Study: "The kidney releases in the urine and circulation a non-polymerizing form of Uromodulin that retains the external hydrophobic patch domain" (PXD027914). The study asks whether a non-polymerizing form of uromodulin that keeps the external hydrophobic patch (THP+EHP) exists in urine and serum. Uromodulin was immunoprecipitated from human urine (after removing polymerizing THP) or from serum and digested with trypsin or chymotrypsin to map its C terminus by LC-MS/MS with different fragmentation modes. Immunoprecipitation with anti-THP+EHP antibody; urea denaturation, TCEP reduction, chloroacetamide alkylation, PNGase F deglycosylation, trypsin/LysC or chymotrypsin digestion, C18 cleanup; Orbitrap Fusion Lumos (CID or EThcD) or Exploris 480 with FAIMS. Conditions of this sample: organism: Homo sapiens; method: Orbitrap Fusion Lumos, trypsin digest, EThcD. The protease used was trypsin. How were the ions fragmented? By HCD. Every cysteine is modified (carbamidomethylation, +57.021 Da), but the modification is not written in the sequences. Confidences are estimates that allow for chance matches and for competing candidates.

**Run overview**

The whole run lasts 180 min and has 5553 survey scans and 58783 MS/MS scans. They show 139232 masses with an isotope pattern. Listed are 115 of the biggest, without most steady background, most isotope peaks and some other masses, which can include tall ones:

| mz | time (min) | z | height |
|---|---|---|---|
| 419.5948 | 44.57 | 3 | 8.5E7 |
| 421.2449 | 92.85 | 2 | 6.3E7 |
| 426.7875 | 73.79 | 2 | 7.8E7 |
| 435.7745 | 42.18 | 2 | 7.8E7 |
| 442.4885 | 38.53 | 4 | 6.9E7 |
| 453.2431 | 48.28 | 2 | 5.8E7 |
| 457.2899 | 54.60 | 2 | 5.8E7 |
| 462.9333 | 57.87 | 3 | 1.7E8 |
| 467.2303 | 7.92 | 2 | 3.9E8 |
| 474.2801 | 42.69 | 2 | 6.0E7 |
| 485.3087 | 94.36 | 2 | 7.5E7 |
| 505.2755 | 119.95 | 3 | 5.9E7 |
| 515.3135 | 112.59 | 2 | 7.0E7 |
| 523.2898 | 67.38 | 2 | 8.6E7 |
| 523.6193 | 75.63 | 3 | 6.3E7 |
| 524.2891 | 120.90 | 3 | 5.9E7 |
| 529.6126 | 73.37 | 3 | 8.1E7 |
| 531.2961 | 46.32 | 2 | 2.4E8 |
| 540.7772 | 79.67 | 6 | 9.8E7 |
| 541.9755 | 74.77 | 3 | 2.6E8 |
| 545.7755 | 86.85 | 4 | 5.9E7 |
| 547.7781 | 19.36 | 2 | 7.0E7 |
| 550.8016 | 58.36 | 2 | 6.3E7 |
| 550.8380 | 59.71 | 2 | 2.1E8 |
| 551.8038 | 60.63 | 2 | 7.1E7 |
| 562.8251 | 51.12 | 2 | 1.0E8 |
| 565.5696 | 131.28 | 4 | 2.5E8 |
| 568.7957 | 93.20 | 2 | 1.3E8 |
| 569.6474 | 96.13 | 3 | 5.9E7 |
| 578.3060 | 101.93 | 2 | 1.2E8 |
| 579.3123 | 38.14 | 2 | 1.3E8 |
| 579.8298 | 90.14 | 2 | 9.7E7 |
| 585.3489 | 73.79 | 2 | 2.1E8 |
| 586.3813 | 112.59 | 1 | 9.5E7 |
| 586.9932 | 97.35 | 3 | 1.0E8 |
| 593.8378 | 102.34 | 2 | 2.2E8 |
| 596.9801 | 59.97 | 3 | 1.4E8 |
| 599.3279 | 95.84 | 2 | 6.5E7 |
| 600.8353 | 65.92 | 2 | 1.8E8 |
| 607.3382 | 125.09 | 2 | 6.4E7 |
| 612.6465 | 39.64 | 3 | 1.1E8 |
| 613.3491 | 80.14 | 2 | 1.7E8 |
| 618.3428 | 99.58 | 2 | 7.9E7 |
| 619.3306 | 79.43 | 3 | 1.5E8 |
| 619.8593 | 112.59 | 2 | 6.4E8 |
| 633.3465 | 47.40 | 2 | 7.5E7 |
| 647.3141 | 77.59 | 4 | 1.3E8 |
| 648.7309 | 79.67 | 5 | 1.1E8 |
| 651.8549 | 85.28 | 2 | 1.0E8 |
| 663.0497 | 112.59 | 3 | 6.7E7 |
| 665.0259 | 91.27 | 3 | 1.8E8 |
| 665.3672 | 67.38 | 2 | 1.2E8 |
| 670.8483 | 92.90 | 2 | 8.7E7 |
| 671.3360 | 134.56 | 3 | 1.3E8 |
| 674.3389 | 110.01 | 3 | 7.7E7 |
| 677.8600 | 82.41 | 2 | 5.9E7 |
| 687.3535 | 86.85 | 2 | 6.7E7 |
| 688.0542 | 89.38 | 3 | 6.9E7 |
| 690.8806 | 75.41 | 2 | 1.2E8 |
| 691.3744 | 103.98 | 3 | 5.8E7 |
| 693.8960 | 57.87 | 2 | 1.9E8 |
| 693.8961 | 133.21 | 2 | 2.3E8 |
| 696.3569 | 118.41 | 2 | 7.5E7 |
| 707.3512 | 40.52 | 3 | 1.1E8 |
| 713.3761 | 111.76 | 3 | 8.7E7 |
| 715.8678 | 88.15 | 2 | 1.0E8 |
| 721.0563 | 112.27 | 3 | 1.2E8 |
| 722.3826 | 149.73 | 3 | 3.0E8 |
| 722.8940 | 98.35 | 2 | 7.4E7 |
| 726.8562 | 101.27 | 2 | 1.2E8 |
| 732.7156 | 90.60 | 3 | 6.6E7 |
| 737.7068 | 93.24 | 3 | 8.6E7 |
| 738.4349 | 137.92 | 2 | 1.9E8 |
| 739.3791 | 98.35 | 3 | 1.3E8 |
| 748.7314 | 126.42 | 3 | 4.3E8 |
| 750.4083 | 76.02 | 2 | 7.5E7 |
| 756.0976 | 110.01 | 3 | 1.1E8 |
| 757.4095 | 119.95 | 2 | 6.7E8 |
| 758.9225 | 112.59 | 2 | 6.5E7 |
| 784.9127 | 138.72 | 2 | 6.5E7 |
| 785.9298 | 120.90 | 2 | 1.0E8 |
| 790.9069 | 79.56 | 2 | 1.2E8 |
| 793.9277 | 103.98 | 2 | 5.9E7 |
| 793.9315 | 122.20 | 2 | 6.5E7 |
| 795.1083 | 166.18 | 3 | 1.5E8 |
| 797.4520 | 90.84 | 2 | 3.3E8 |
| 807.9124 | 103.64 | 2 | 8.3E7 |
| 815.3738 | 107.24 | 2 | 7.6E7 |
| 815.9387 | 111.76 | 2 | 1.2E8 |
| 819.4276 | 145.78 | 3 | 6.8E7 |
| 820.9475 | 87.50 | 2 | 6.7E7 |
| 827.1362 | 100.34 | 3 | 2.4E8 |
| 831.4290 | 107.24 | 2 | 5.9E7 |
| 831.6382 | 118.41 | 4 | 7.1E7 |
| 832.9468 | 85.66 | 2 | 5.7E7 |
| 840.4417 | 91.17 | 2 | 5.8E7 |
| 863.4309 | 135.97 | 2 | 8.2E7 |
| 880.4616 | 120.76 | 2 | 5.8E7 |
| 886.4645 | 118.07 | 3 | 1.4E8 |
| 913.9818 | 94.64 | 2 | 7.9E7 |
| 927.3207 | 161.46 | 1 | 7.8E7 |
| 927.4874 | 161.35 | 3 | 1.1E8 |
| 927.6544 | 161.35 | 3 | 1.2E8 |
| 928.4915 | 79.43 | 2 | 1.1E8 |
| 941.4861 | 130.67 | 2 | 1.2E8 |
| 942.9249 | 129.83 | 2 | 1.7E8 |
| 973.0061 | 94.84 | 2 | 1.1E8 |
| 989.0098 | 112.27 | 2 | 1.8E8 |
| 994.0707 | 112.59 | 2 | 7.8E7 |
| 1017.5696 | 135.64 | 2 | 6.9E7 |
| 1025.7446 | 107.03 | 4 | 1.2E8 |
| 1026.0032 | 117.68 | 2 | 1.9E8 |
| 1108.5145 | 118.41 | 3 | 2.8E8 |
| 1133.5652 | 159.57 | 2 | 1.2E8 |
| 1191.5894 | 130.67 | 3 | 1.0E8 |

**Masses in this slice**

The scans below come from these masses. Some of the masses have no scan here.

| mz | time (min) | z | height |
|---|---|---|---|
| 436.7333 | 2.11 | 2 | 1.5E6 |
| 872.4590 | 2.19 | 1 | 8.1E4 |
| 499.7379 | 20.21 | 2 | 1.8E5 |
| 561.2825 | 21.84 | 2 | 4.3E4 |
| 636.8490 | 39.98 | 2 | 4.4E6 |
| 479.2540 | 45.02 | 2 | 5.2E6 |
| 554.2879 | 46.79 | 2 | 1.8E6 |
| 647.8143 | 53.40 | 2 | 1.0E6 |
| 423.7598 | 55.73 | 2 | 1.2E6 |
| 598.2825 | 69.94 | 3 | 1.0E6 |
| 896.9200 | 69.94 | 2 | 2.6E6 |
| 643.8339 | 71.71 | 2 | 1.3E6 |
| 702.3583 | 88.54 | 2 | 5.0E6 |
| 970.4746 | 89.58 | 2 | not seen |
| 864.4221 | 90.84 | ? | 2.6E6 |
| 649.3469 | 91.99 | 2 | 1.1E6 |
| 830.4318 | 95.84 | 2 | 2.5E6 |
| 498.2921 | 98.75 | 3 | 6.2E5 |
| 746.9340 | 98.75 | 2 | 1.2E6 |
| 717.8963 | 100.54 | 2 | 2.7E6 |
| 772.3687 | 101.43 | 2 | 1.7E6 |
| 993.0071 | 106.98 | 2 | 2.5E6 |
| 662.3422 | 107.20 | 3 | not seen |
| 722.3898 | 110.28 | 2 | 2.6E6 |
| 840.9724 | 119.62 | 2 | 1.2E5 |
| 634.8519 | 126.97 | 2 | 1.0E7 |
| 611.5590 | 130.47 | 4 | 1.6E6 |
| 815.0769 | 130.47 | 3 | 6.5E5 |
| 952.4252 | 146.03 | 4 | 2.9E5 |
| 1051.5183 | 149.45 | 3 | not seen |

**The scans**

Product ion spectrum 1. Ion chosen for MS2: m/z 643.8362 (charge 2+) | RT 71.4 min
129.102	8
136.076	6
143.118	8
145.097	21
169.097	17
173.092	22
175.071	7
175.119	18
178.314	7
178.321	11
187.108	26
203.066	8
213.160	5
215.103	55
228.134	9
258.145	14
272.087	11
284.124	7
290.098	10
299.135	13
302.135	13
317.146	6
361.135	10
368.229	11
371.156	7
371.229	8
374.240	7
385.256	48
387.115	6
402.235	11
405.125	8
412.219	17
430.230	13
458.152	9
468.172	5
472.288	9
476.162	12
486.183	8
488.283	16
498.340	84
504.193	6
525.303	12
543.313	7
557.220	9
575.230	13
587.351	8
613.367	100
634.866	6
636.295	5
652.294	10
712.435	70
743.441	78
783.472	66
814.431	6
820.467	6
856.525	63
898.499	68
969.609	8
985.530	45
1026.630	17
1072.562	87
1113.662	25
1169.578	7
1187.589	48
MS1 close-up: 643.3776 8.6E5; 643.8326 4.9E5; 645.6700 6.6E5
Peptide call: VDSSDAVDLPIR
Reliability: 99%
Assignments: 175.119 -> y1, 385.256 -> y3, 498.340 -> y4, 613.367 -> y5, 712.435 -> y6, 783.472 -> y7, 898.499 -> y8, 985.530 -> y9, 1072.562 -> y10, 1187.589 -> y11, 215.103 -> b2, 302.135 -> b3, 504.193 -> b5, 575.230 -> b6, 368.229 -> y3-NH3, 1169.578 -> y11-H2O, 284.124 -> b3-H2O, 371.156 -> b4-H2O, 486.183 -> b5-H2O, 557.220 -> b6-H2O, 187.108 -> a2, 175.071 -> SS internal, 203.066 -> DS internal, 272.087 -> DSS-H2O internal, 290.098 -> DSS internal, 361.135 -> SSDA internal, 405.125 -> DSSD internal

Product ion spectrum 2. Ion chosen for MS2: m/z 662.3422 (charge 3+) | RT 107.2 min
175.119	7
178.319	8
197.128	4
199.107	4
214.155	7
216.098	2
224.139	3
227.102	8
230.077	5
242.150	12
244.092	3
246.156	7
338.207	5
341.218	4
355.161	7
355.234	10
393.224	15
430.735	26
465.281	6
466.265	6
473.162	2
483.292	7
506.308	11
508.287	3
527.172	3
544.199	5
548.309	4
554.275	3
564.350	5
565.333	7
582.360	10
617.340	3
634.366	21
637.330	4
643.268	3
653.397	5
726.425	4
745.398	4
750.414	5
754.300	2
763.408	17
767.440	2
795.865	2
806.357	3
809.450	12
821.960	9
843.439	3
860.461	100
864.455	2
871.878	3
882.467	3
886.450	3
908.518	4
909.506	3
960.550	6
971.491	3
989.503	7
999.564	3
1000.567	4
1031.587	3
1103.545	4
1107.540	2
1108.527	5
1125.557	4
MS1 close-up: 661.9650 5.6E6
Peptide call: QLLQVANDNEPEQLFAR
Reliability: 99%
Assignments: 175.119 -> y1, 246.156 -> y2, 393.224 -> y3, 506.308 -> y4, 634.366 -> y5, 763.408 -> y6, 860.461 -> y7, 430.735 -> y7 2+, 989.503 -> y8, 1103.545 -> y9, 242.150 -> b2, 355.234 -> b3, 483.292 -> b4, 582.360 -> b5, 653.397 -> b6, 767.440 -> b7, 882.467 -> b8, 1125.557 -> b10, 617.340 -> y5-NH3, 745.398 -> y6-H2O, 843.439 -> y7-NH3, 971.491 -> y8-H2O, 224.139 -> b2-H2O, 338.207 -> b3-NH3, 465.281 -> b4-H2O, 466.265 -> b4-NH3, 564.350 -> b5-H2O, 565.333 -> b5-NH3, 750.414 -> b7-NH3, 864.455 -> b8-H2O, 1107.540 -> b10-H2O, 1108.527 -> b10-NH3, 214.155 -> a2, 199.107 -> EP-CO internal, 216.098 -> NE-CO internal, 227.102 -> EP internal, 230.077 -> ND internal, 244.092 -> NE internal, 341.218 -> LQV internal, 355.161 -> PEQ internal, 473.162 -> NDNE internal

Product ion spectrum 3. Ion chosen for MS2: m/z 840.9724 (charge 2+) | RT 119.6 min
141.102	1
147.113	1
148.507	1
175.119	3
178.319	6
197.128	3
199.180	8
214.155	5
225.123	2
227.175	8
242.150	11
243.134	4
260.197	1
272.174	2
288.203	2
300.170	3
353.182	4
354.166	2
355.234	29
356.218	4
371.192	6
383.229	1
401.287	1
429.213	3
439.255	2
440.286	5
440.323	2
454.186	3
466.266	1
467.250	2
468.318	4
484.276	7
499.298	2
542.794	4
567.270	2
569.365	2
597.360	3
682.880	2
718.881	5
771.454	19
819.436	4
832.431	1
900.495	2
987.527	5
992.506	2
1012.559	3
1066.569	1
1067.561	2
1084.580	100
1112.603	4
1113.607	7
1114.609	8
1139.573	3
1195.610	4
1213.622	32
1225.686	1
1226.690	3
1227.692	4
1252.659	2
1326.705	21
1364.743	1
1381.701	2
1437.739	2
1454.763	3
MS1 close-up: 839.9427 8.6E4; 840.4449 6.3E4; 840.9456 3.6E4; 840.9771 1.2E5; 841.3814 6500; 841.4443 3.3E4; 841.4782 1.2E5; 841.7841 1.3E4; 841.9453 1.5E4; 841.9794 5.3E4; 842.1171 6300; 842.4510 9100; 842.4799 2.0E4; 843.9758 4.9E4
Peptide call: LLQIEPSEPCLLIR
Reliability: 99%
Assignments: 175.119 -> y1, 288.203 -> y2, 401.287 -> y3, 771.454 -> y6, 900.495 -> y7, 987.527 -> y8, 1084.580 -> y9, 542.794 -> y9 2+, 1213.622 -> y10, 1326.705 -> y11, 1454.763 -> y12, 227.175 -> b2, 355.234 -> b3, 468.318 -> b4, 597.360 -> b5, 1066.569 -> y9-H2O, 1067.561 -> y9-NH3, 1195.610 -> y10-H2O, 1437.739 -> y12-NH3, 718.881 -> y12-H2O 2+, 199.180 -> a2, 440.323 -> a4, 569.365 -> a5, 214.155 -> LQ-CO internal, 225.123 -> IE-H2O internal, 242.150 -> LQ internal, 243.134 -> IE internal, 353.182 -> QIE-H2O internal, 371.192 -> QIE internal, 484.276 -> LQIE internal

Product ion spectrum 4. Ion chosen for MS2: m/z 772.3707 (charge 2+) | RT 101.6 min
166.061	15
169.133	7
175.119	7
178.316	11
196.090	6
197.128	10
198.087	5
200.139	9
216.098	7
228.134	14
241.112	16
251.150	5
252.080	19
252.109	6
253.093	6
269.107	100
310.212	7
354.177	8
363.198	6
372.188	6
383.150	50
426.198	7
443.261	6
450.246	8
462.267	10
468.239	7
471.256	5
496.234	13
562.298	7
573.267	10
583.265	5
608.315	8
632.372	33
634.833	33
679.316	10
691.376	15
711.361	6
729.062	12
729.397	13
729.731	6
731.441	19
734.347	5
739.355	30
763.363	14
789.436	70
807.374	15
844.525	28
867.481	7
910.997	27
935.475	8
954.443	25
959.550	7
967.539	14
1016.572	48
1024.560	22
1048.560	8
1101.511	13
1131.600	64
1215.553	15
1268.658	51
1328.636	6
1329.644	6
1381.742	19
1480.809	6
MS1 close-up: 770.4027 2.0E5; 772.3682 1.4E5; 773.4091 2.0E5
Peptide call: QSLNFFQNDFAGR
Reliability: 70%
Also possible: QSINFFQNDFAGR, 20%
The sequence fits with Ile and with Leu.
Assignments for the first candidate: 175.119 -> y1, 450.246 -> y4, 679.316 -> y6, 807.374 -> y7, 954.443 -> y8, 1101.511 -> y9, 1215.553 -> y10, 1328.636 -> y11, 216.098 -> b2, 198.087 -> b2-H2O, 426.198 -> b4-NH3, 573.267 -> b5-NH3, 763.363 -> precursor-H2O 2+, 1329.644 -> y11 isotope
Probably mixed in: MHNISGVPVLHDGDLVGIVTSR (3+), giving 269.107 -> b2, 363.198 -> y3, 383.150 -> b3, 462.267 -> y4, 496.234 -> b4, 583.265 -> b5, 632.372 -> y6, 731.441 -> y7, 739.355 -> b7, 844.525 -> y8, 935.475 -> b9, 959.550 -> y9, 1016.572 -> y10, 1048.560 -> b10, 1131.600 -> y11, 1268.658 -> y12, 1381.742 -> y13, 1480.809 -> y14

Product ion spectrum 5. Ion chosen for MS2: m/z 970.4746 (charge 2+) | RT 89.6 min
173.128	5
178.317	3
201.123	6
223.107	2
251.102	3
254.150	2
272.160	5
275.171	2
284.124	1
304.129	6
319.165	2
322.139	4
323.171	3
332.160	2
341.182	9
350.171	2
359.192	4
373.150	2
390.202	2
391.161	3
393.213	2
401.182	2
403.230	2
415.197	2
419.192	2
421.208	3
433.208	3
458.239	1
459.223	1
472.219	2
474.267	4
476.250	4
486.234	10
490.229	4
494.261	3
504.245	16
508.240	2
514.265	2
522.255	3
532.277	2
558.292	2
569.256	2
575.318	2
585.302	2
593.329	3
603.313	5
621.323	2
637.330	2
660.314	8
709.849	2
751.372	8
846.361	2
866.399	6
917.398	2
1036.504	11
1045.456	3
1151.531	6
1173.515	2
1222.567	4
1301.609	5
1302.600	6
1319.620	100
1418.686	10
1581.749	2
Peptide call: SIASYVPADGIDNYAQGAK
Reliability: 99%
Assignments: 275.171 -> y3, 403.230 -> y4, 474.267 -> y5, 637.330 -> y6, 751.372 -> y7, 866.399 -> y8, 1036.504 -> y10, 1151.531 -> y11, 1222.567 -> y12, 1319.620 -> y13, 660.314 -> y13 2+, 1418.686 -> y14, 709.849 -> y14 2+, 1581.749 -> y15, 201.123 -> b2, 272.160 -> b3, 359.192 -> b4, 522.255 -> b5, 621.323 -> b6, 1301.609 -> y13-H2O, 1302.600 -> y13-NH3, 254.150 -> b3-H2O, 341.182 -> b4-H2O, 504.245 -> b5-H2O, 603.313 -> b6-H2O, 173.128 -> a2, 494.261 -> a5, 593.329 -> a6, 223.107 -> SY-CO internal, 251.102 -> SY internal, 284.124 -> PAD internal, 304.129 -> ASY-H2O internal, 322.139 -> ASY internal, 332.160 -> SYV-H2O internal, 350.171 -> SYV internal, 421.208 -> ASYV internal, 569.256 -> PADGID internal

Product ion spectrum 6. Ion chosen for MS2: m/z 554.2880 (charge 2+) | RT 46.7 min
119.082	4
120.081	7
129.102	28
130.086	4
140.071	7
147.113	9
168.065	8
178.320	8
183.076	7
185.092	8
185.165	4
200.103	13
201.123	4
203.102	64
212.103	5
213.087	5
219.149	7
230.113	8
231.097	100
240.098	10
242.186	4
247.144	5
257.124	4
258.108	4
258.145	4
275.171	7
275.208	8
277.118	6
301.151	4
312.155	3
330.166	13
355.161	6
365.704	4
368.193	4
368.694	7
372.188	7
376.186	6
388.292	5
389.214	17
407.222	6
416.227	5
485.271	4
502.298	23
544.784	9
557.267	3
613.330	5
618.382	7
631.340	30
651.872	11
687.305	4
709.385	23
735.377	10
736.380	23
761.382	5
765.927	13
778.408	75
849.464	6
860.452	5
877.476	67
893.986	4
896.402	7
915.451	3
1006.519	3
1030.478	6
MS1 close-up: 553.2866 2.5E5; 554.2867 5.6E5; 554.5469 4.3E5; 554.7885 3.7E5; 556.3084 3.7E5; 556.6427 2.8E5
Peptide call: TEVFELNQK
Reliability: 99%
Assignments: 147.113 -> y1, 275.171 -> y2, 389.214 -> y3, 502.298 -> y4, 631.340 -> y5, 778.408 -> y6, 877.476 -> y7, 1006.519 -> y8, 231.097 -> b2, 330.166 -> b3, 129.102 -> y1-H2O, 130.086 -> y1-NH3, 258.145 -> y2-NH3, 372.188 -> y3-NH3, 485.271 -> y4-NH3, 613.330 -> y5-H2O, 761.382 -> y6-NH3, 860.452 -> y7-NH3, 213.087 -> b2-H2O, 312.155 -> b3-H2O, 203.102 -> a2, 219.149 -> VF-CO internal, 247.144 -> VF internal, 277.118 -> FE internal, 376.186 -> EVF internal, 120.081 -> immonium F
Probably mixed in: AQTQQQLDATRQDITELKK (4+), giving 200.103 -> b2, 275.208 -> y2, 301.151 -> b3, 388.292 -> y3, 557.267 -> b5, 618.382 -> y5

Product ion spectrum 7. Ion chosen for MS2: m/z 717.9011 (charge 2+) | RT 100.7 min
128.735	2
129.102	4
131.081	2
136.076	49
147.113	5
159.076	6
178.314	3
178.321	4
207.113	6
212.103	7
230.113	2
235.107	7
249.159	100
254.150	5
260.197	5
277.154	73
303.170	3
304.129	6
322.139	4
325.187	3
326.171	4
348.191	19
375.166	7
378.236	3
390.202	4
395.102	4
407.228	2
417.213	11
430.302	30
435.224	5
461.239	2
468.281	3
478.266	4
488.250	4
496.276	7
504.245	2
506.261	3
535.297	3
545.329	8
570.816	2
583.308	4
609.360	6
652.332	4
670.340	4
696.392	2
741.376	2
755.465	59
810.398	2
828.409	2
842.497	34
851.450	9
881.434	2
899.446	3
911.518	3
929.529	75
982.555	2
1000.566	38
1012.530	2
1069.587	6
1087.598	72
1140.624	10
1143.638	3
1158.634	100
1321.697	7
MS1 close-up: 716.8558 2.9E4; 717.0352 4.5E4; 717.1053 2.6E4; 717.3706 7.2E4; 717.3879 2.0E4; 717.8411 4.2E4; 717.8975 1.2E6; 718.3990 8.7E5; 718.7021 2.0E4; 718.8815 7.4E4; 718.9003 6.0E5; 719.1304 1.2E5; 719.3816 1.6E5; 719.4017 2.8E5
Peptide call: LYASASSPLDGLIK
Reliability: 90%
Assignments: 147.113 -> y1, 260.197 -> y2, 430.302 -> y4, 545.329 -> y5, 755.465 -> y7, 378.236 -> y7 2+, 842.497 -> y8, 929.529 -> y9, 1000.566 -> y10, 1087.598 -> y11, 1158.634 -> y12, 1321.697 -> y13, 277.154 -> b2, 348.191 -> b3, 435.224 -> b4, 506.261 -> b5, 129.102 -> y1-H2O, 911.518 -> y9-H2O, 982.555 -> y10-H2O, 1069.587 -> y11-H2O, 535.297 -> y11-H2O 2+, 1140.624 -> y12-H2O, 570.816 -> y12-H2O 2+, 417.213 -> b4-H2O, 488.250 -> b5-H2O, 249.159 -> a2, 407.228 -> a4, 478.266 -> a5, 131.081 -> AS-CO internal, 159.076 -> AS internal, 207.113 -> YA-CO internal, 212.103 -> ASA-H2O internal, 230.113 -> ASA internal, 235.107 -> YA internal, 304.129 -> YAS-H2O internal, 322.139 -> YAS internal, 326.171 -> PLD internal, 496.276 -> PLDGL internal, 609.360 -> PLDGLI internal, 136.076 -> immonium Y

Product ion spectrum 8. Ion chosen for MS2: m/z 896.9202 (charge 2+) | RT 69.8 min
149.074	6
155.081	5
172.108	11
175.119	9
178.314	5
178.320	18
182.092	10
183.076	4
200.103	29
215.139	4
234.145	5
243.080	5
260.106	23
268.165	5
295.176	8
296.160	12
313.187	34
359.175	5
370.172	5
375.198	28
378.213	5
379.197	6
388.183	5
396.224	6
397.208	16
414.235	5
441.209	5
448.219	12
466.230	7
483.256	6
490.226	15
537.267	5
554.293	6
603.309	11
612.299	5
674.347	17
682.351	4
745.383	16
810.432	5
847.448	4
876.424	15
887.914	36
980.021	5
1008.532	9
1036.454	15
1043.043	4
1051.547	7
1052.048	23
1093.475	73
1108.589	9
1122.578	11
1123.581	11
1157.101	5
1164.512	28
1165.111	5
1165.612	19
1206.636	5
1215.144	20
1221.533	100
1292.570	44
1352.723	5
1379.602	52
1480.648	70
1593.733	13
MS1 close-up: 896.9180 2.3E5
Peptide call: QAITSAGAGCMAALDAER
Reliability: 99%
Assignments: 175.119 -> y1, 375.198 -> y3, 490.226 -> y4, 603.309 -> y5, 674.347 -> y6, 745.383 -> y7, 876.424 -> y8, 1036.454 -> y9, 1093.475 -> y10, 1164.512 -> y11, 1221.533 -> y12, 1292.570 -> y13, 1379.602 -> y14, 1480.648 -> y15, 1593.733 -> y16, 200.103 -> b2, 313.187 -> b3, 414.235 -> b4, 182.092 -> b2-H2O, 183.076 -> b2-NH3, 295.176 -> b3-H2O, 296.160 -> b3-NH3, 396.224 -> b4-H2O, 397.208 -> b4-NH3, 483.256 -> b5-H2O, 554.293 -> b6-H2O, 612.299 -> b7-NH3, 682.351 -> b8-H2O, 172.108 -> a2, 887.914 -> precursor-H2O 2+, 215.139 -> IT internal

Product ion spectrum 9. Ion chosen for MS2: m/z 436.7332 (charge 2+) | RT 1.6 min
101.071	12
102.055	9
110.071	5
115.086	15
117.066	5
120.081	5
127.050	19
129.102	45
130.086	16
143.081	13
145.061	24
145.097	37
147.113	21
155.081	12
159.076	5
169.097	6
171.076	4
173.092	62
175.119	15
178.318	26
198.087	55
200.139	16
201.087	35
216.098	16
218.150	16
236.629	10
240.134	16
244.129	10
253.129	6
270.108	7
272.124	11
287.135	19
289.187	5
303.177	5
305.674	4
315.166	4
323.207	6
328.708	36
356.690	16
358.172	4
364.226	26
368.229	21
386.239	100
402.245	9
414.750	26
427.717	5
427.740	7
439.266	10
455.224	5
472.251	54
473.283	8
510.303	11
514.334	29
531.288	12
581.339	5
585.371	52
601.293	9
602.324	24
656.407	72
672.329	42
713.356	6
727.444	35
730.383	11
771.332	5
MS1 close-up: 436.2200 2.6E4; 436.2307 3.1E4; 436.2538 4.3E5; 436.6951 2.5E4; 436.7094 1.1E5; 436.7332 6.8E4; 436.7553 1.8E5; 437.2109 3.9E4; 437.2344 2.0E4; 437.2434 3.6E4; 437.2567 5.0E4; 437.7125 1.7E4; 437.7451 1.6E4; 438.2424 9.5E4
Peptide call: AAQAEVQR
Reliability: 90%
Assignments: 175.119 -> y1, 303.177 -> y2, 402.245 -> y3, 531.288 -> y4, 602.324 -> y5, 730.383 -> y6, 143.081 -> b2, 713.356 -> y6-NH3, 356.690 -> y6-H2O 2+, 253.129 -> b3-H2O, 115.086 -> a2, 101.071 -> immonium Q, 102.055 -> immonium E

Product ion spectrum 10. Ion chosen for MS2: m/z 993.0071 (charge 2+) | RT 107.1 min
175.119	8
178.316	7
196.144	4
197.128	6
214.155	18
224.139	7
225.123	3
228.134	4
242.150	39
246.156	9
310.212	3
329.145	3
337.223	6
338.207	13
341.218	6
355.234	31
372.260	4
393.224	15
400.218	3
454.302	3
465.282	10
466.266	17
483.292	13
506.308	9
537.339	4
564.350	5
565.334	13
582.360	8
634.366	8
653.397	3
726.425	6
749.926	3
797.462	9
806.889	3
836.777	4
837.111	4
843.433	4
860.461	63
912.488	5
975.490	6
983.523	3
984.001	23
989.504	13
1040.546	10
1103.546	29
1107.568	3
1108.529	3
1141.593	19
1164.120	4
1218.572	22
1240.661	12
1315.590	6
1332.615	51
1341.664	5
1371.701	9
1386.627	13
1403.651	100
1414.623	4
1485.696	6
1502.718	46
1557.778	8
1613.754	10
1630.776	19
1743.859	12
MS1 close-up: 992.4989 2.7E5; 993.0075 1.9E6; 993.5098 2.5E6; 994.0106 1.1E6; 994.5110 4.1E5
The same neutral mass as scan 2, at another charge and at about the same time. Recurring here: that scan's y1, y2, y3, y4, y5, y7, y8 and y9.
Peptide call: QLLQVANDNEPEQLFAR
Reliability: 99%
Assignments: 175.119 -> y1, 246.156 -> y2, 393.224 -> y3, 506.308 -> y4, 634.366 -> y5, 860.461 -> y7, 989.504 -> y8, 1103.546 -> y9, 1218.572 -> y10, 1332.615 -> y11, 1403.651 -> y12, 1502.718 -> y13, 1630.776 -> y14, 1743.859 -> y15, 242.150 -> b2, 355.234 -> b3, 483.292 -> b4, 582.360 -> b5, 653.397 -> b6, 843.433 -> y7-NH3, 1315.590 -> y11-NH3, 1386.627 -> y12-NH3, 1485.696 -> y13-NH3, 1613.754 -> y14-NH3, 806.889 -> y14-H2O 2+, 224.139 -> b2-H2O, 225.123 -> b2-NH3, 337.223 -> b3-H2O, 338.207 -> b3-NH3, 465.282 -> b4-H2O, 466.266 -> b4-NH3, 564.350 -> b5-H2O, 565.334 -> b5-NH3, 1108.529 -> b10-NH3, 214.155 -> a2, 984.001 -> precursor-H2O 2+, 228.134 -> QV internal, 341.218 -> LQV internal, 454.302 -> LLQV internal
Probably mixed in: VGDGVWMVTGADAPVGAQVR (2+), giving 329.145 -> b4, 726.425 -> y7, 797.462 -> y8, 912.488 -> y9, 983.523 -> y10, 1040.546 -> y11, 1141.593 -> y12, 1240.661 -> y13, 1371.701 -> y14, 1557.778 -> y15

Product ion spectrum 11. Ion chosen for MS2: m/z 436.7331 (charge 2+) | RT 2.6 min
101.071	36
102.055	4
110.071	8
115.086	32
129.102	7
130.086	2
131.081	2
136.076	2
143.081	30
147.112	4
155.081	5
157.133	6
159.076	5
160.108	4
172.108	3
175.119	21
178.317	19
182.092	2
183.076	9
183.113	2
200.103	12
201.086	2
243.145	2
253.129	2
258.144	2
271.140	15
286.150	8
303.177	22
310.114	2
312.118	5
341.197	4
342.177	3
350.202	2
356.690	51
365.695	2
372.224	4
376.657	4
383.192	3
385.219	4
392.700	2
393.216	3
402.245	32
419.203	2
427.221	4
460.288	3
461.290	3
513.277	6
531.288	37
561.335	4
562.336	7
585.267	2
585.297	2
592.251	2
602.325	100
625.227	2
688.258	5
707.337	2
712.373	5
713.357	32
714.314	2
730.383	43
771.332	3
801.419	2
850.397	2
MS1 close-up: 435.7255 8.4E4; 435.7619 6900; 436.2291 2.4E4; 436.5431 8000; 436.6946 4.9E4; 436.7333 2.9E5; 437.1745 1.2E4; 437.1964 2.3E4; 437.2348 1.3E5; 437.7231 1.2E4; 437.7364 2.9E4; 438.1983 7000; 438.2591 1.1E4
The same precursor as scan 9. Recurring here: scan 9's b2, y1, y2, y3, y4, y5 and y6.
Peptide call: AAQAEVQR
Reliability: 99%
Assignments: 175.119 -> y1, 303.177 -> y2, 402.245 -> y3, 531.288 -> y4, 602.325 -> y5, 730.383 -> y6, 365.695 -> y6 2+, 801.419 -> y7, 143.081 -> b2, 271.140 -> b3, 342.177 -> b4, 286.150 -> y2-NH3, 385.219 -> y3-NH3, 513.277 -> y4-H2O, 585.297 -> y5-NH3, 712.373 -> y6-H2O, 713.357 -> y6-NH3, 356.690 -> y6-H2O 2+, 392.700 -> y7-NH3 2+, 253.129 -> b3-H2O, 115.086 -> a2, 243.145 -> a3, 172.108 -> AQ-CO internal, 183.076 -> AE-H2O internal, 200.103 -> AQ internal, 201.086 -> AE internal, 101.071 -> immonium Q, 102.055 -> immonium E

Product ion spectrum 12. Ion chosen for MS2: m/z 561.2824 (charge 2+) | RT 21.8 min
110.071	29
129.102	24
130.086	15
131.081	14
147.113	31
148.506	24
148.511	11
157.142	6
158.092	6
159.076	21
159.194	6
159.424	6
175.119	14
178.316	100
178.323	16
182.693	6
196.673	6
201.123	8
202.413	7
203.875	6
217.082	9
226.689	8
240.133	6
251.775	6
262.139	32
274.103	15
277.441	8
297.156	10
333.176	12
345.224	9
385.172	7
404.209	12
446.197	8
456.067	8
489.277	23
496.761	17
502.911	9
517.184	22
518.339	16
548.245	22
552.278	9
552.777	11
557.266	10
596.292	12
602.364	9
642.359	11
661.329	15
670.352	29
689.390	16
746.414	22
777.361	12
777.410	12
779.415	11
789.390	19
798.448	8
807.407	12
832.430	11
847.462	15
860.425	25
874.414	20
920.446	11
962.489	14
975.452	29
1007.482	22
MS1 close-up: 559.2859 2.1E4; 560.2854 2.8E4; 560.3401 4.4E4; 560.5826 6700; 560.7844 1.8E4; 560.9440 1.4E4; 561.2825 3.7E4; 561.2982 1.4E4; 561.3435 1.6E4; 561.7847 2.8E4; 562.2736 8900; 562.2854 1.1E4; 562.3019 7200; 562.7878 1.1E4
Peptide call: ERFDIQADK
Reliability: 85%
Assignments: 147.113 -> y1, 262.139 -> y2, 333.176 -> y3, 496.761 -> y8 2+, 548.245 -> b4, 661.329 -> b5, 789.390 -> b6, 860.425 -> b7, 975.452 -> b8, 129.102 -> y1-H2O, 130.086 -> y1-NH3, 832.430 -> a7, 552.278 -> precursor-H2O 2+, 552.777 -> precursor-H2O 2+ isotope

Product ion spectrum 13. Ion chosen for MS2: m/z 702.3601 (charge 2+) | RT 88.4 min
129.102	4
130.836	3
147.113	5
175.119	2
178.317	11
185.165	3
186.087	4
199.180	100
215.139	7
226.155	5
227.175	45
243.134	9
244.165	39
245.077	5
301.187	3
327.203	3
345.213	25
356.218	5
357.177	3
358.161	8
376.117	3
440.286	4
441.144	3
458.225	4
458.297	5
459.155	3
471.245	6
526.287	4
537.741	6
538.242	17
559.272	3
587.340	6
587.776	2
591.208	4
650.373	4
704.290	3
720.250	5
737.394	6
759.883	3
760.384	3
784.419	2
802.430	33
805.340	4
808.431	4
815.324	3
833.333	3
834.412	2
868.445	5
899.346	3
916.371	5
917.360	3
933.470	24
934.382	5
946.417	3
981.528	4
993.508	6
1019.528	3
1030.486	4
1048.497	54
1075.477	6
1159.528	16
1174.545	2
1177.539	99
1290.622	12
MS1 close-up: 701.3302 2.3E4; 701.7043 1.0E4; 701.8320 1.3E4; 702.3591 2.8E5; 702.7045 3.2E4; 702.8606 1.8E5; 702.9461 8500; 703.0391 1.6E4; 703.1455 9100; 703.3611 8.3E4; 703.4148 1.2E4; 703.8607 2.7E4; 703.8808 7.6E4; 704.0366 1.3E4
Peptide call: LLEDMTNELTPK
Reliability: 99%
Assignments: 147.113 -> y1, 244.165 -> y2, 345.213 -> y3, 458.297 -> y4, 587.340 -> y5, 802.430 -> y7, 933.470 -> y8, 1048.497 -> y9, 1177.539 -> y10, 1290.622 -> y11, 227.175 -> b2, 356.218 -> b3, 471.245 -> b4, 946.417 -> b8, 129.102 -> y1-H2O, 226.155 -> y2-H2O, 327.203 -> y3-H2O, 440.286 -> y4-H2O, 784.419 -> y7-H2O, 1030.486 -> y9-H2O, 1159.528 -> y10-H2O, 199.180 -> a2, 215.139 -> LT internal, 243.134 -> LE internal, 245.077 -> ED internal, 357.177 -> NEL internal, 358.161 -> LED internal, 376.117 -> EDM internal, 458.225 -> TNEL internal

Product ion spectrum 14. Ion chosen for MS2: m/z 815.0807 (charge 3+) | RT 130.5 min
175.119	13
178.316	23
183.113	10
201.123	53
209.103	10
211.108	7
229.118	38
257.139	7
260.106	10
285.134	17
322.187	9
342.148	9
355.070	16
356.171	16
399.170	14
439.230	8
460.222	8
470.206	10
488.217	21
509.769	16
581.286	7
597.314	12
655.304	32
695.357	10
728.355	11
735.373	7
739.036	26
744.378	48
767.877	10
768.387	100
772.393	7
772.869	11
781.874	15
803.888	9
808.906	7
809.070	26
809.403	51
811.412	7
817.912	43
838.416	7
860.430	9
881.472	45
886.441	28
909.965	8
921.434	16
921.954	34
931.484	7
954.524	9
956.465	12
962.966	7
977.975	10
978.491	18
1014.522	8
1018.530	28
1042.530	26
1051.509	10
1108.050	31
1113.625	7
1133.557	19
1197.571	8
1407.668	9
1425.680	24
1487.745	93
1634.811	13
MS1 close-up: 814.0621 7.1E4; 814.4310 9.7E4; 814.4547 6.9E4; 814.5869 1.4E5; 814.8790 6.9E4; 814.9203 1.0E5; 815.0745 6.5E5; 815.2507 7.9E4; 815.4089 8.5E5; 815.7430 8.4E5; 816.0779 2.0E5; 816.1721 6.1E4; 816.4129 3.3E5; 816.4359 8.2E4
Peptide call: EVMGAIAHFPGTVDHILSEYTR
Reliability: 90%
Assignments: 175.119 -> y1, 439.230 -> y3, 655.304 -> y5, 768.387 -> y6, 881.472 -> y7, 1018.530 -> y8, 509.769 -> y8 2+, 1133.557 -> y9, 1487.745 -> y13, 744.378 -> y13 2+, 1634.811 -> y14, 817.912 -> y14 2+, 886.441 -> y15 2+, 921.954 -> y16 2+, 1042.530 -> y19 2+, 695.357 -> y19 3+, 1108.050 -> y20 2+, 739.036 -> y20 3+, 229.118 -> b2, 488.217 -> b5, 809.403 -> b8, 956.465 -> b9, 1425.680 -> b14, 781.874 -> b15 2+, 838.416 -> b16 2+, 735.373 -> y13-H2O 2+, 808.906 -> y14-H2O 2+, 211.108 -> b2-H2O, 342.148 -> b3-H2O, 399.170 -> b4-H2O, 470.206 -> b5-H2O, 1407.668 -> b14-H2O, 772.869 -> b15-H2O 2+, 201.123 -> a2, 460.222 -> a5, 809.070 -> precursor-H2O 3+, 209.103 -> AH internal, 257.139 -> HF-CO internal, 260.106 -> MGA internal, 285.134 -> HF internal, 322.187 -> IAH internal, 356.171 -> AHF internal

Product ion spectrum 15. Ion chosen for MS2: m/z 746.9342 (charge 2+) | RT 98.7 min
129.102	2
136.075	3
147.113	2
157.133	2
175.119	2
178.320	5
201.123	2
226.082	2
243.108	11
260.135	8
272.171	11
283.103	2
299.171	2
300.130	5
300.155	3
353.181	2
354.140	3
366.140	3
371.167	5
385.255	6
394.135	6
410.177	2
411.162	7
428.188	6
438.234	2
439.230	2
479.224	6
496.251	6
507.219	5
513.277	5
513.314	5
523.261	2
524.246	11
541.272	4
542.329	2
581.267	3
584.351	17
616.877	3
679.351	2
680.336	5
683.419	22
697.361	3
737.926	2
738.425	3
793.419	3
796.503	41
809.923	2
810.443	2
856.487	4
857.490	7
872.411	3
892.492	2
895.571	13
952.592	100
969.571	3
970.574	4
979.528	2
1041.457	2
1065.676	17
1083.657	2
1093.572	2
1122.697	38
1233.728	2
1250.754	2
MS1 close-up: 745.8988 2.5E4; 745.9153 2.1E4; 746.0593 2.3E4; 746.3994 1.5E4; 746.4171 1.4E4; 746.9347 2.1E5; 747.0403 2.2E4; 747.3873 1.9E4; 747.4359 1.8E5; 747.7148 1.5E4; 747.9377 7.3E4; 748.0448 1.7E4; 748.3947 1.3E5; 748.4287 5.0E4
Peptide call: AGNQGIGVIVAQLPR
Reliability: 99%
Assignments: 175.119 -> y1, 272.171 -> y2, 385.255 -> y3, 513.314 -> y4, 584.351 -> y5, 683.419 -> y6, 796.503 -> y7, 895.571 -> y8, 952.592 -> y9, 1065.676 -> y10, 1122.697 -> y11, 1250.754 -> y12, 243.108 -> b3, 371.167 -> b4, 428.188 -> b5, 541.272 -> b6, 697.361 -> b8, 810.443 -> b9, 1233.728 -> y12-NH3, 226.082 -> b3-NH3, 354.140 -> b4-NH3, 410.177 -> b5-H2O, 411.162 -> b5-NH3, 523.261 -> b6-H2O, 524.246 -> b6-NH3, 581.267 -> b7-NH3, 679.351 -> b8-H2O, 680.336 -> b8-NH3, 793.419 -> b9-NH3, 892.492 -> b10-NH3, 513.277 -> a6, 737.926 -> precursor-H2O 2+, 738.425 -> precursor-NH3 2+, 299.171 -> QGI internal, 300.130 -> GNQ internal

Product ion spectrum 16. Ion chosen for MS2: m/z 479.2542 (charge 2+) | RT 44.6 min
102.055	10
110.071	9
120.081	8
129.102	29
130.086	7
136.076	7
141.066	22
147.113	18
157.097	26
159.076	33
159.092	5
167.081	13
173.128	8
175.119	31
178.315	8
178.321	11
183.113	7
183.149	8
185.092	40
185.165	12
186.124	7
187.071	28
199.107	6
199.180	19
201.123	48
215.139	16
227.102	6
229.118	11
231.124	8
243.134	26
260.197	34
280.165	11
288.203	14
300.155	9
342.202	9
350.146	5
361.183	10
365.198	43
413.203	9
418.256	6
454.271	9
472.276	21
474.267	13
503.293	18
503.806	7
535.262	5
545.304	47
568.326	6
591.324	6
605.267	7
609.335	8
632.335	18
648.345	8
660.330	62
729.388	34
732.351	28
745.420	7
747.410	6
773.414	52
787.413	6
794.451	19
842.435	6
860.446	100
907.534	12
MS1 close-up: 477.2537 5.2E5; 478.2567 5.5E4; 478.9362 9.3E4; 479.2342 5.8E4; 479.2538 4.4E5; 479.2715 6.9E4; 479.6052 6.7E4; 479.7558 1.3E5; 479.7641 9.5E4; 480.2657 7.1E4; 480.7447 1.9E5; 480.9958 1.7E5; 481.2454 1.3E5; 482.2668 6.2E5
Peptide call: PSIDALADR
Reliability: 99%
Assignments: 175.119 -> y1, 361.183 -> y3, 474.267 -> y4, 545.304 -> y5, 660.330 -> y6, 773.414 -> y7, 860.446 -> y8, 185.092 -> b2, 413.203 -> b4, 842.435 -> y8-H2O, 167.081 -> b2-H2O, 280.165 -> b3-H2O, 157.097 -> a2
Probably mixed in: GELEVLGKHPDIK (3+), giving 147.113 -> y1, 187.071 -> b2, 260.197 -> y2, 300.155 -> b3, 472.276 -> y4, 609.335 -> y5, 794.451 -> y7, 907.534 -> y8

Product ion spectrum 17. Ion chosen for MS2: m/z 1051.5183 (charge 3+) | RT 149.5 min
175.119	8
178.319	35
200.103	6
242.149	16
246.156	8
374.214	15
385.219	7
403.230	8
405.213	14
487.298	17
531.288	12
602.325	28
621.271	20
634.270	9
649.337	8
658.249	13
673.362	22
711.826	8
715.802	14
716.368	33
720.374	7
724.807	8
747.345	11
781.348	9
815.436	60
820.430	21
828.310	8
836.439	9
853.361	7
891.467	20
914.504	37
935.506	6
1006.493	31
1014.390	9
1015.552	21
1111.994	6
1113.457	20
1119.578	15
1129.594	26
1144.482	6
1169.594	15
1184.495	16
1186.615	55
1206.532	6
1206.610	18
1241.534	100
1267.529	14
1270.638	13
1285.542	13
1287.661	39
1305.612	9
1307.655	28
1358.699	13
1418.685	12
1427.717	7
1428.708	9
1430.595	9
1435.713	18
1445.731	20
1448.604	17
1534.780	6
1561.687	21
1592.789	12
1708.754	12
Peptide call: LQYMLANGDEAVAQNVQTSLDAFAAQQQK
Reliability: 99%
Assignments: 403.230 -> y3, 531.288 -> y4, 602.325 -> y5, 673.362 -> y6, 820.430 -> y7, 891.467 -> y8, 1006.493 -> y9, 1119.578 -> y10, 1206.610 -> y11, 1307.655 -> y12, 1435.713 -> y13, 1534.780 -> y14, 242.149 -> b2, 405.213 -> b3, 649.337 -> b5, 720.374 -> b6, 1305.612 -> b12, 385.219 -> y3-H2O, 1418.685 -> y13-NH3

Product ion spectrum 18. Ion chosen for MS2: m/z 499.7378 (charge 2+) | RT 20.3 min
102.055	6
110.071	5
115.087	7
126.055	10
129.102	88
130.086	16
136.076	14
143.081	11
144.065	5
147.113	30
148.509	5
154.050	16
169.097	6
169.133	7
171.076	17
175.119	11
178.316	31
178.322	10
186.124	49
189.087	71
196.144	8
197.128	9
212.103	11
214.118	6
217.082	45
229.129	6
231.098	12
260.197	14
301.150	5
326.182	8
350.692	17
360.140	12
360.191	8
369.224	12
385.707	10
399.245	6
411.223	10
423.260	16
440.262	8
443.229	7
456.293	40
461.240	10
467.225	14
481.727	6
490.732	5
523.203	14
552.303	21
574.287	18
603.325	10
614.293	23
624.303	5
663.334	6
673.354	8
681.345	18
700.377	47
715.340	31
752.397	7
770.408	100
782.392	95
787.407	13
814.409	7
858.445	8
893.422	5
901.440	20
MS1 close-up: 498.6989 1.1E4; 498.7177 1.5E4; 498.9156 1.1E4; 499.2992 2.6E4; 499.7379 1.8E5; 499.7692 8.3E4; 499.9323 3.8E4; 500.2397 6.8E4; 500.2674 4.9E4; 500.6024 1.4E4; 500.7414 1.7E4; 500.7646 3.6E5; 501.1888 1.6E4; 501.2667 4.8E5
Peptide call: SETEEYLK
Reliability: 99%
Assignments: 147.113 -> y1, 260.197 -> y2, 423.260 -> y3, 552.303 -> y4, 681.345 -> y5, 782.392 -> y6, 217.082 -> b2, 129.102 -> y1-H2O, 130.086 -> y1-NH3, 663.334 -> y5-H2O, 893.422 -> y7-H2O, 189.087 -> a2, 490.732 -> precursor-H2O 2+, 360.140 -> ETE internal, 523.203 -> TEEY internal, 102.055 -> immonium E, 136.076 -> immonium Y
Probably mixed in: RKNPTSVTFYER (3+), giving 175.119 -> y1, 399.245 -> b3, 467.225 -> y3, 614.293 -> y4, 715.340 -> y5, 814.409 -> y6, 901.440 -> y7

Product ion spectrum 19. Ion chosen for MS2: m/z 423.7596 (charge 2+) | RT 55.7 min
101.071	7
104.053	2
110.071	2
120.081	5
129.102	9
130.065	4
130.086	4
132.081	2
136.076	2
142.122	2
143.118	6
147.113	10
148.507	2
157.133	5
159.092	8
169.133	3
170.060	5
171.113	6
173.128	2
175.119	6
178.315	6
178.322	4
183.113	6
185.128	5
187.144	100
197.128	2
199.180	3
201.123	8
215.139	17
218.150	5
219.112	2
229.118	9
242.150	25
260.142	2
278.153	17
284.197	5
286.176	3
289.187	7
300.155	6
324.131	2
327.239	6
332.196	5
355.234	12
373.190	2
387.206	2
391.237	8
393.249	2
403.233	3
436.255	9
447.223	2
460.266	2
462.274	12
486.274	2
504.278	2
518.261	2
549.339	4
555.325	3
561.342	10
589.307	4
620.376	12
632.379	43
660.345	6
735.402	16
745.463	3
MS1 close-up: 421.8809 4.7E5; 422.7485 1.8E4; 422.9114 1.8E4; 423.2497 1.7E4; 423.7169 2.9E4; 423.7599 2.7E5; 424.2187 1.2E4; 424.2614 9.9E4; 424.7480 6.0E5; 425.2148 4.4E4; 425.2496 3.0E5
Peptide call: TLAVALMK
Reliability: 99%
Assignments: 147.113 -> y1, 278.153 -> y2, 391.237 -> y3, 462.274 -> y4, 561.342 -> y5, 632.379 -> y6, 745.463 -> y7, 215.139 -> b2, 286.176 -> b3, 129.102 -> y1-H2O, 130.086 -> y1-NH3, 260.142 -> y2-H2O, 197.128 -> b2-H2O, 187.144 -> a2, 143.118 -> AV-CO internal, 157.133 -> LA-CO internal, 171.113 -> AV internal, 185.128 -> LA internal, 242.150 -> AVA internal, 284.197 -> LAV internal, 355.234 -> LAVA internal, 104.053 -> immonium M
Probably mixed in: LDALFAAK (2+), giving 218.150 -> y2, 229.118 -> b2, 289.187 -> y3, 300.155 -> b3, 436.255 -> y4, 549.339 -> y5, 620.376 -> y6, 735.402 -> y7

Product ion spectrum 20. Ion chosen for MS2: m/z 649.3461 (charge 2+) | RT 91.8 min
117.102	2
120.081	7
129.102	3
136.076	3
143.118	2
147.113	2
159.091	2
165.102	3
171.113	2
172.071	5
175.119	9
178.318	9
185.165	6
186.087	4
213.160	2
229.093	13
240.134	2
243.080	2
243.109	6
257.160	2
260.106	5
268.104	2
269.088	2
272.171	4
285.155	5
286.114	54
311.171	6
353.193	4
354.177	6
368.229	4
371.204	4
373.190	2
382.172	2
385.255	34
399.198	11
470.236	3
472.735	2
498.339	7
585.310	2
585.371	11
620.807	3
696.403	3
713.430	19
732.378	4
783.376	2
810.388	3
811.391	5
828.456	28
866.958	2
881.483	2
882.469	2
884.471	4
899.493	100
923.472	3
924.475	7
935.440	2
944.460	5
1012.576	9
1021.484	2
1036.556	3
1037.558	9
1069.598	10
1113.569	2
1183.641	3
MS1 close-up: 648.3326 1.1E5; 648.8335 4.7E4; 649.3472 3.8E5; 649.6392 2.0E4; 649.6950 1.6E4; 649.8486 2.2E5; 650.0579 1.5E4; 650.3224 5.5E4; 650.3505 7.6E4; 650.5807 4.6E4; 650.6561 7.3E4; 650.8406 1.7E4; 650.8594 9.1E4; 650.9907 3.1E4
Peptide call: LGNQGENSPLLR
Reliability: 60%
Also possible: LGNQGENSLPLR, 10%
The peaks leave doubt about the order of one residue pair.
Assignments for the first candidate: 175.119 -> y1, 498.339 -> y4, 585.371 -> y5, 828.456 -> y7, 171.113 -> b2, 285.155 -> b3, 470.236 -> b5, 143.118 -> a2, 257.160 -> a3

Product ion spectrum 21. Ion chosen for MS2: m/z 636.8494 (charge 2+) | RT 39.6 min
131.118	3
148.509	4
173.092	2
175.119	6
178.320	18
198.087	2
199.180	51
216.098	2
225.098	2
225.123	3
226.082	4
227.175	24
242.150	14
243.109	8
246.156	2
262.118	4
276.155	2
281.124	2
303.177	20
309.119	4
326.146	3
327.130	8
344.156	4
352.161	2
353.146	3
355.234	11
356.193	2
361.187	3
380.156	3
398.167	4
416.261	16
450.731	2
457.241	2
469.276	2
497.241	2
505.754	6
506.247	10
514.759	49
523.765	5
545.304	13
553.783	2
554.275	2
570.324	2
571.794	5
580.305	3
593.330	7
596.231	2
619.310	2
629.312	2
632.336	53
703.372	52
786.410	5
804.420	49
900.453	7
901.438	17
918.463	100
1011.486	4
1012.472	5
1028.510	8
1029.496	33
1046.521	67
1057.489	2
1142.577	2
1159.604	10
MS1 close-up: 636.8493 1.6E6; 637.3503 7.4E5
Peptide call: ILQNTASEIGAR
Reliability: 99%
Assignments: 175.119 -> y1, 246.156 -> y2, 303.177 -> y3, 416.261 -> y4, 545.304 -> y5, 632.336 -> y6, 703.372 -> y7, 804.420 -> y8, 918.463 -> y9, 1046.521 -> y10, 523.765 -> y10 2+, 1159.604 -> y11, 580.305 -> y11 2+, 227.175 -> b2, 355.234 -> b3, 469.276 -> b4, 570.324 -> b5, 786.410 -> y8-H2O, 900.453 -> y9-H2O, 901.438 -> y9-NH3, 450.731 -> y9-H2O 2+, 1028.510 -> y10-H2O, 1029.496 -> y10-NH3, 514.759 -> y10-H2O 2+, 1142.577 -> y11-NH3, 571.794 -> y11-NH3 2+, 199.180 -> a2, 173.092 -> TA internal, 198.087 -> NT-H2O internal, 216.098 -> NT internal, 242.150 -> LQ internal, 243.109 -> QN internal, 326.146 -> QNT-H2O internal, 344.156 -> QNT internal, 356.193 -> LQN internal, 457.241 -> LQNT internal

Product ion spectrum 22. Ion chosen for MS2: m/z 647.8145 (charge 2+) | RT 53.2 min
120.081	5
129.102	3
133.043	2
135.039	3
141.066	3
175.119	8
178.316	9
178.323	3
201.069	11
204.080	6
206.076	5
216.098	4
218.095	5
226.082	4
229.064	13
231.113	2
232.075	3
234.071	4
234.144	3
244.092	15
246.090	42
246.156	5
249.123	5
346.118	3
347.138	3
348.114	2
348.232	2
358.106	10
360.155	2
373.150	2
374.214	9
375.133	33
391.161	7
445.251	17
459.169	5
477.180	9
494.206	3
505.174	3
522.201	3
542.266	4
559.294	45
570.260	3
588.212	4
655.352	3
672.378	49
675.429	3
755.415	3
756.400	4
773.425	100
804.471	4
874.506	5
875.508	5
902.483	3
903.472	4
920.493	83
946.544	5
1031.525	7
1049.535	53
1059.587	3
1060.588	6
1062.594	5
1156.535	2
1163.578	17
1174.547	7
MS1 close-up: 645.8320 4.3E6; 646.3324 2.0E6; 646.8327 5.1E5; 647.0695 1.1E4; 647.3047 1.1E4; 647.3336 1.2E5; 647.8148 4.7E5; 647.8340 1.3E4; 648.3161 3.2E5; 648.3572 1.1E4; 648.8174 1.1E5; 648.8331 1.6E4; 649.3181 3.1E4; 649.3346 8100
Peptide call: MNEFTLNAQAR
Reliability: 99%
Assignments: 175.119 -> y1, 246.156 -> y2, 374.214 -> y3, 445.251 -> y4, 559.294 -> y5, 672.378 -> y6, 773.425 -> y7, 920.493 -> y8, 1049.535 -> y9, 1163.578 -> y10, 246.090 -> b2, 375.133 -> b3, 522.201 -> b4, 542.266 -> y5-NH3, 655.352 -> y6-NH3, 755.415 -> y7-H2O, 756.400 -> y7-NH3, 902.483 -> y8-H2O, 903.472 -> y8-NH3, 1031.525 -> y9-H2O, 229.064 -> b2-NH3, 358.106 -> b3-NH3, 505.174 -> b4-NH3, 218.095 -> a2, 347.138 -> a3, 494.206 -> a4, 216.098 -> NE-CO internal, 226.082 -> NE-H2O internal, 231.113 -> FT-H2O internal, 244.092 -> NE internal, 249.123 -> FT internal, 373.150 -> NEF-H2O internal, 391.161 -> NEF internal, 120.081 -> immonium F

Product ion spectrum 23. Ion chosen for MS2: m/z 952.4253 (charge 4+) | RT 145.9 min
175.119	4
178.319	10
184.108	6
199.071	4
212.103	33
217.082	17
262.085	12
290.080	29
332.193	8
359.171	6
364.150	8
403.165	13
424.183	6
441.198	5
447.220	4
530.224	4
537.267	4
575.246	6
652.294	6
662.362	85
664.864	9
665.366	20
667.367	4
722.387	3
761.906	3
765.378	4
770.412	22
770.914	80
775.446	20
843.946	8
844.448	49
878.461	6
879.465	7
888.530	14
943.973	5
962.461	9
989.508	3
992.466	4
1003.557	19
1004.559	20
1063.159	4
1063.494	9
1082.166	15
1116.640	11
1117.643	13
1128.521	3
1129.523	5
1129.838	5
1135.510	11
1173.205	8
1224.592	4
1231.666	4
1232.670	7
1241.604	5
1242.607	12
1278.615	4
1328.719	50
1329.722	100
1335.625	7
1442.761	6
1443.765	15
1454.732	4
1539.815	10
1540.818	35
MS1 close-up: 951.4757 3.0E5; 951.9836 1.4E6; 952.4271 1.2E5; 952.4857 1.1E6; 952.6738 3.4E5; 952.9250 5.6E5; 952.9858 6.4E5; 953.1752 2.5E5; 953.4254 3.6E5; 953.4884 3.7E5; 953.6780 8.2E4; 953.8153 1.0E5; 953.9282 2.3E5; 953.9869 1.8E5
Peptide call: CEICGPDGFTPDKATLDYMVEEGMKGDMLVDGQK
Reliability: 45%
Also possible: CEICGPDGFTPDKATLDYMVEEGMKGDMIVDGQK, 45%
The sequence fits with Ile and with Leu.
Assignments for the first candidate: 332.193 -> y3, 447.220 -> y4, 962.461 -> y9, 1278.615 -> y12, 1335.625 -> y24 2+, 992.466 -> y27 3+, 1063.159 -> y29 3+, 1082.166 -> y30 3+, 1135.510 -> y31 3+, 1173.205 -> y32 3+, 290.080 -> b2, 403.165 -> b3, 537.267 -> y10-NH3 2+, 262.085 -> a2, 1063.494 -> y29 3+ isotope
Probably mixed in: SEFPNPDLDLLPGSFVR (2+), giving 175.119 -> y1, 217.082 -> b2, 364.150 -> b3, 575.246 -> b5, 662.362 -> y6, 775.446 -> y7, 888.530 -> y8, 1003.557 -> y9, 1116.640 -> y10, 1128.521 -> b10, 1231.666 -> y11, 1241.604 -> b11, 1328.719 -> y12, 1442.761 -> y13, 1539.815 -> y14

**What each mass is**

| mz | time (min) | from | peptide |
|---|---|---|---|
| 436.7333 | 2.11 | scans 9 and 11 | AAQAEVQR |
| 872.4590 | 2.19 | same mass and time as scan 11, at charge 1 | AAQAEVQR |
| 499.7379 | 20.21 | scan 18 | SETEEYLK |
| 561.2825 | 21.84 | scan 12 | ERFDIQADK |
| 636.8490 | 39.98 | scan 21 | ILQNTASEIGAR |
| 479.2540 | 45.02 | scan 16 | PSIDALADR |
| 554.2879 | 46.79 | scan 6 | TEVFELNQK |
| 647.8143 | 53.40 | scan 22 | MNEFTLNAQAR |
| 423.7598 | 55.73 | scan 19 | TLAVALMK |
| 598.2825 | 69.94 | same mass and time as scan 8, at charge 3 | QAITSAGAGCMAALDAER |
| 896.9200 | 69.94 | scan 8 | QAITSAGAGCMAALDAER |
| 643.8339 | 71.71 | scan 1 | VDSSDAVDLPIR |
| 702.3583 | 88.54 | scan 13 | LLEDMTNELTPK |
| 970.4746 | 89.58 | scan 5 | SIASYVPADGIDNYAQGAK |
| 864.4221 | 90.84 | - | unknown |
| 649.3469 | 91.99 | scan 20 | LGNQGENSPLLR (uncertain) |
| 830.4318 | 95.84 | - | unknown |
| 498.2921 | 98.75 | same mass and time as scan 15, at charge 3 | AGNQGIGVIVAQLPR |
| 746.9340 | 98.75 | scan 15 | AGNQGIGVIVAQLPR |
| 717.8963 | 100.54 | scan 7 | LYASASSPLDGLIK |
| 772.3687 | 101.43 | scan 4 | QSLNFFQNDFAGR (I or L uncertain) |
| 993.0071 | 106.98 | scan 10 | QLLQVANDNEPEQLFAR |
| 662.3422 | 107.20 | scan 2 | QLLQVANDNEPEQLFAR |
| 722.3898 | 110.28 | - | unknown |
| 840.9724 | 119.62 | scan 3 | LLQIEPSEPCLLIR |
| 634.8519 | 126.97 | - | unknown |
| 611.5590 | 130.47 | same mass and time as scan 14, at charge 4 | EVMGAIAHFPGTVDHILSEYTR |
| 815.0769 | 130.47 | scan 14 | EVMGAIAHFPGTVDHILSEYTR |
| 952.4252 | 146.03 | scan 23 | CEICGPDGFTPDKATLDYMVEEGMKGDMLVDGQK (I or L uncertain) |
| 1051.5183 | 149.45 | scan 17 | LQYMLANGDEAVAQNVQTSLDAFAAQQQK |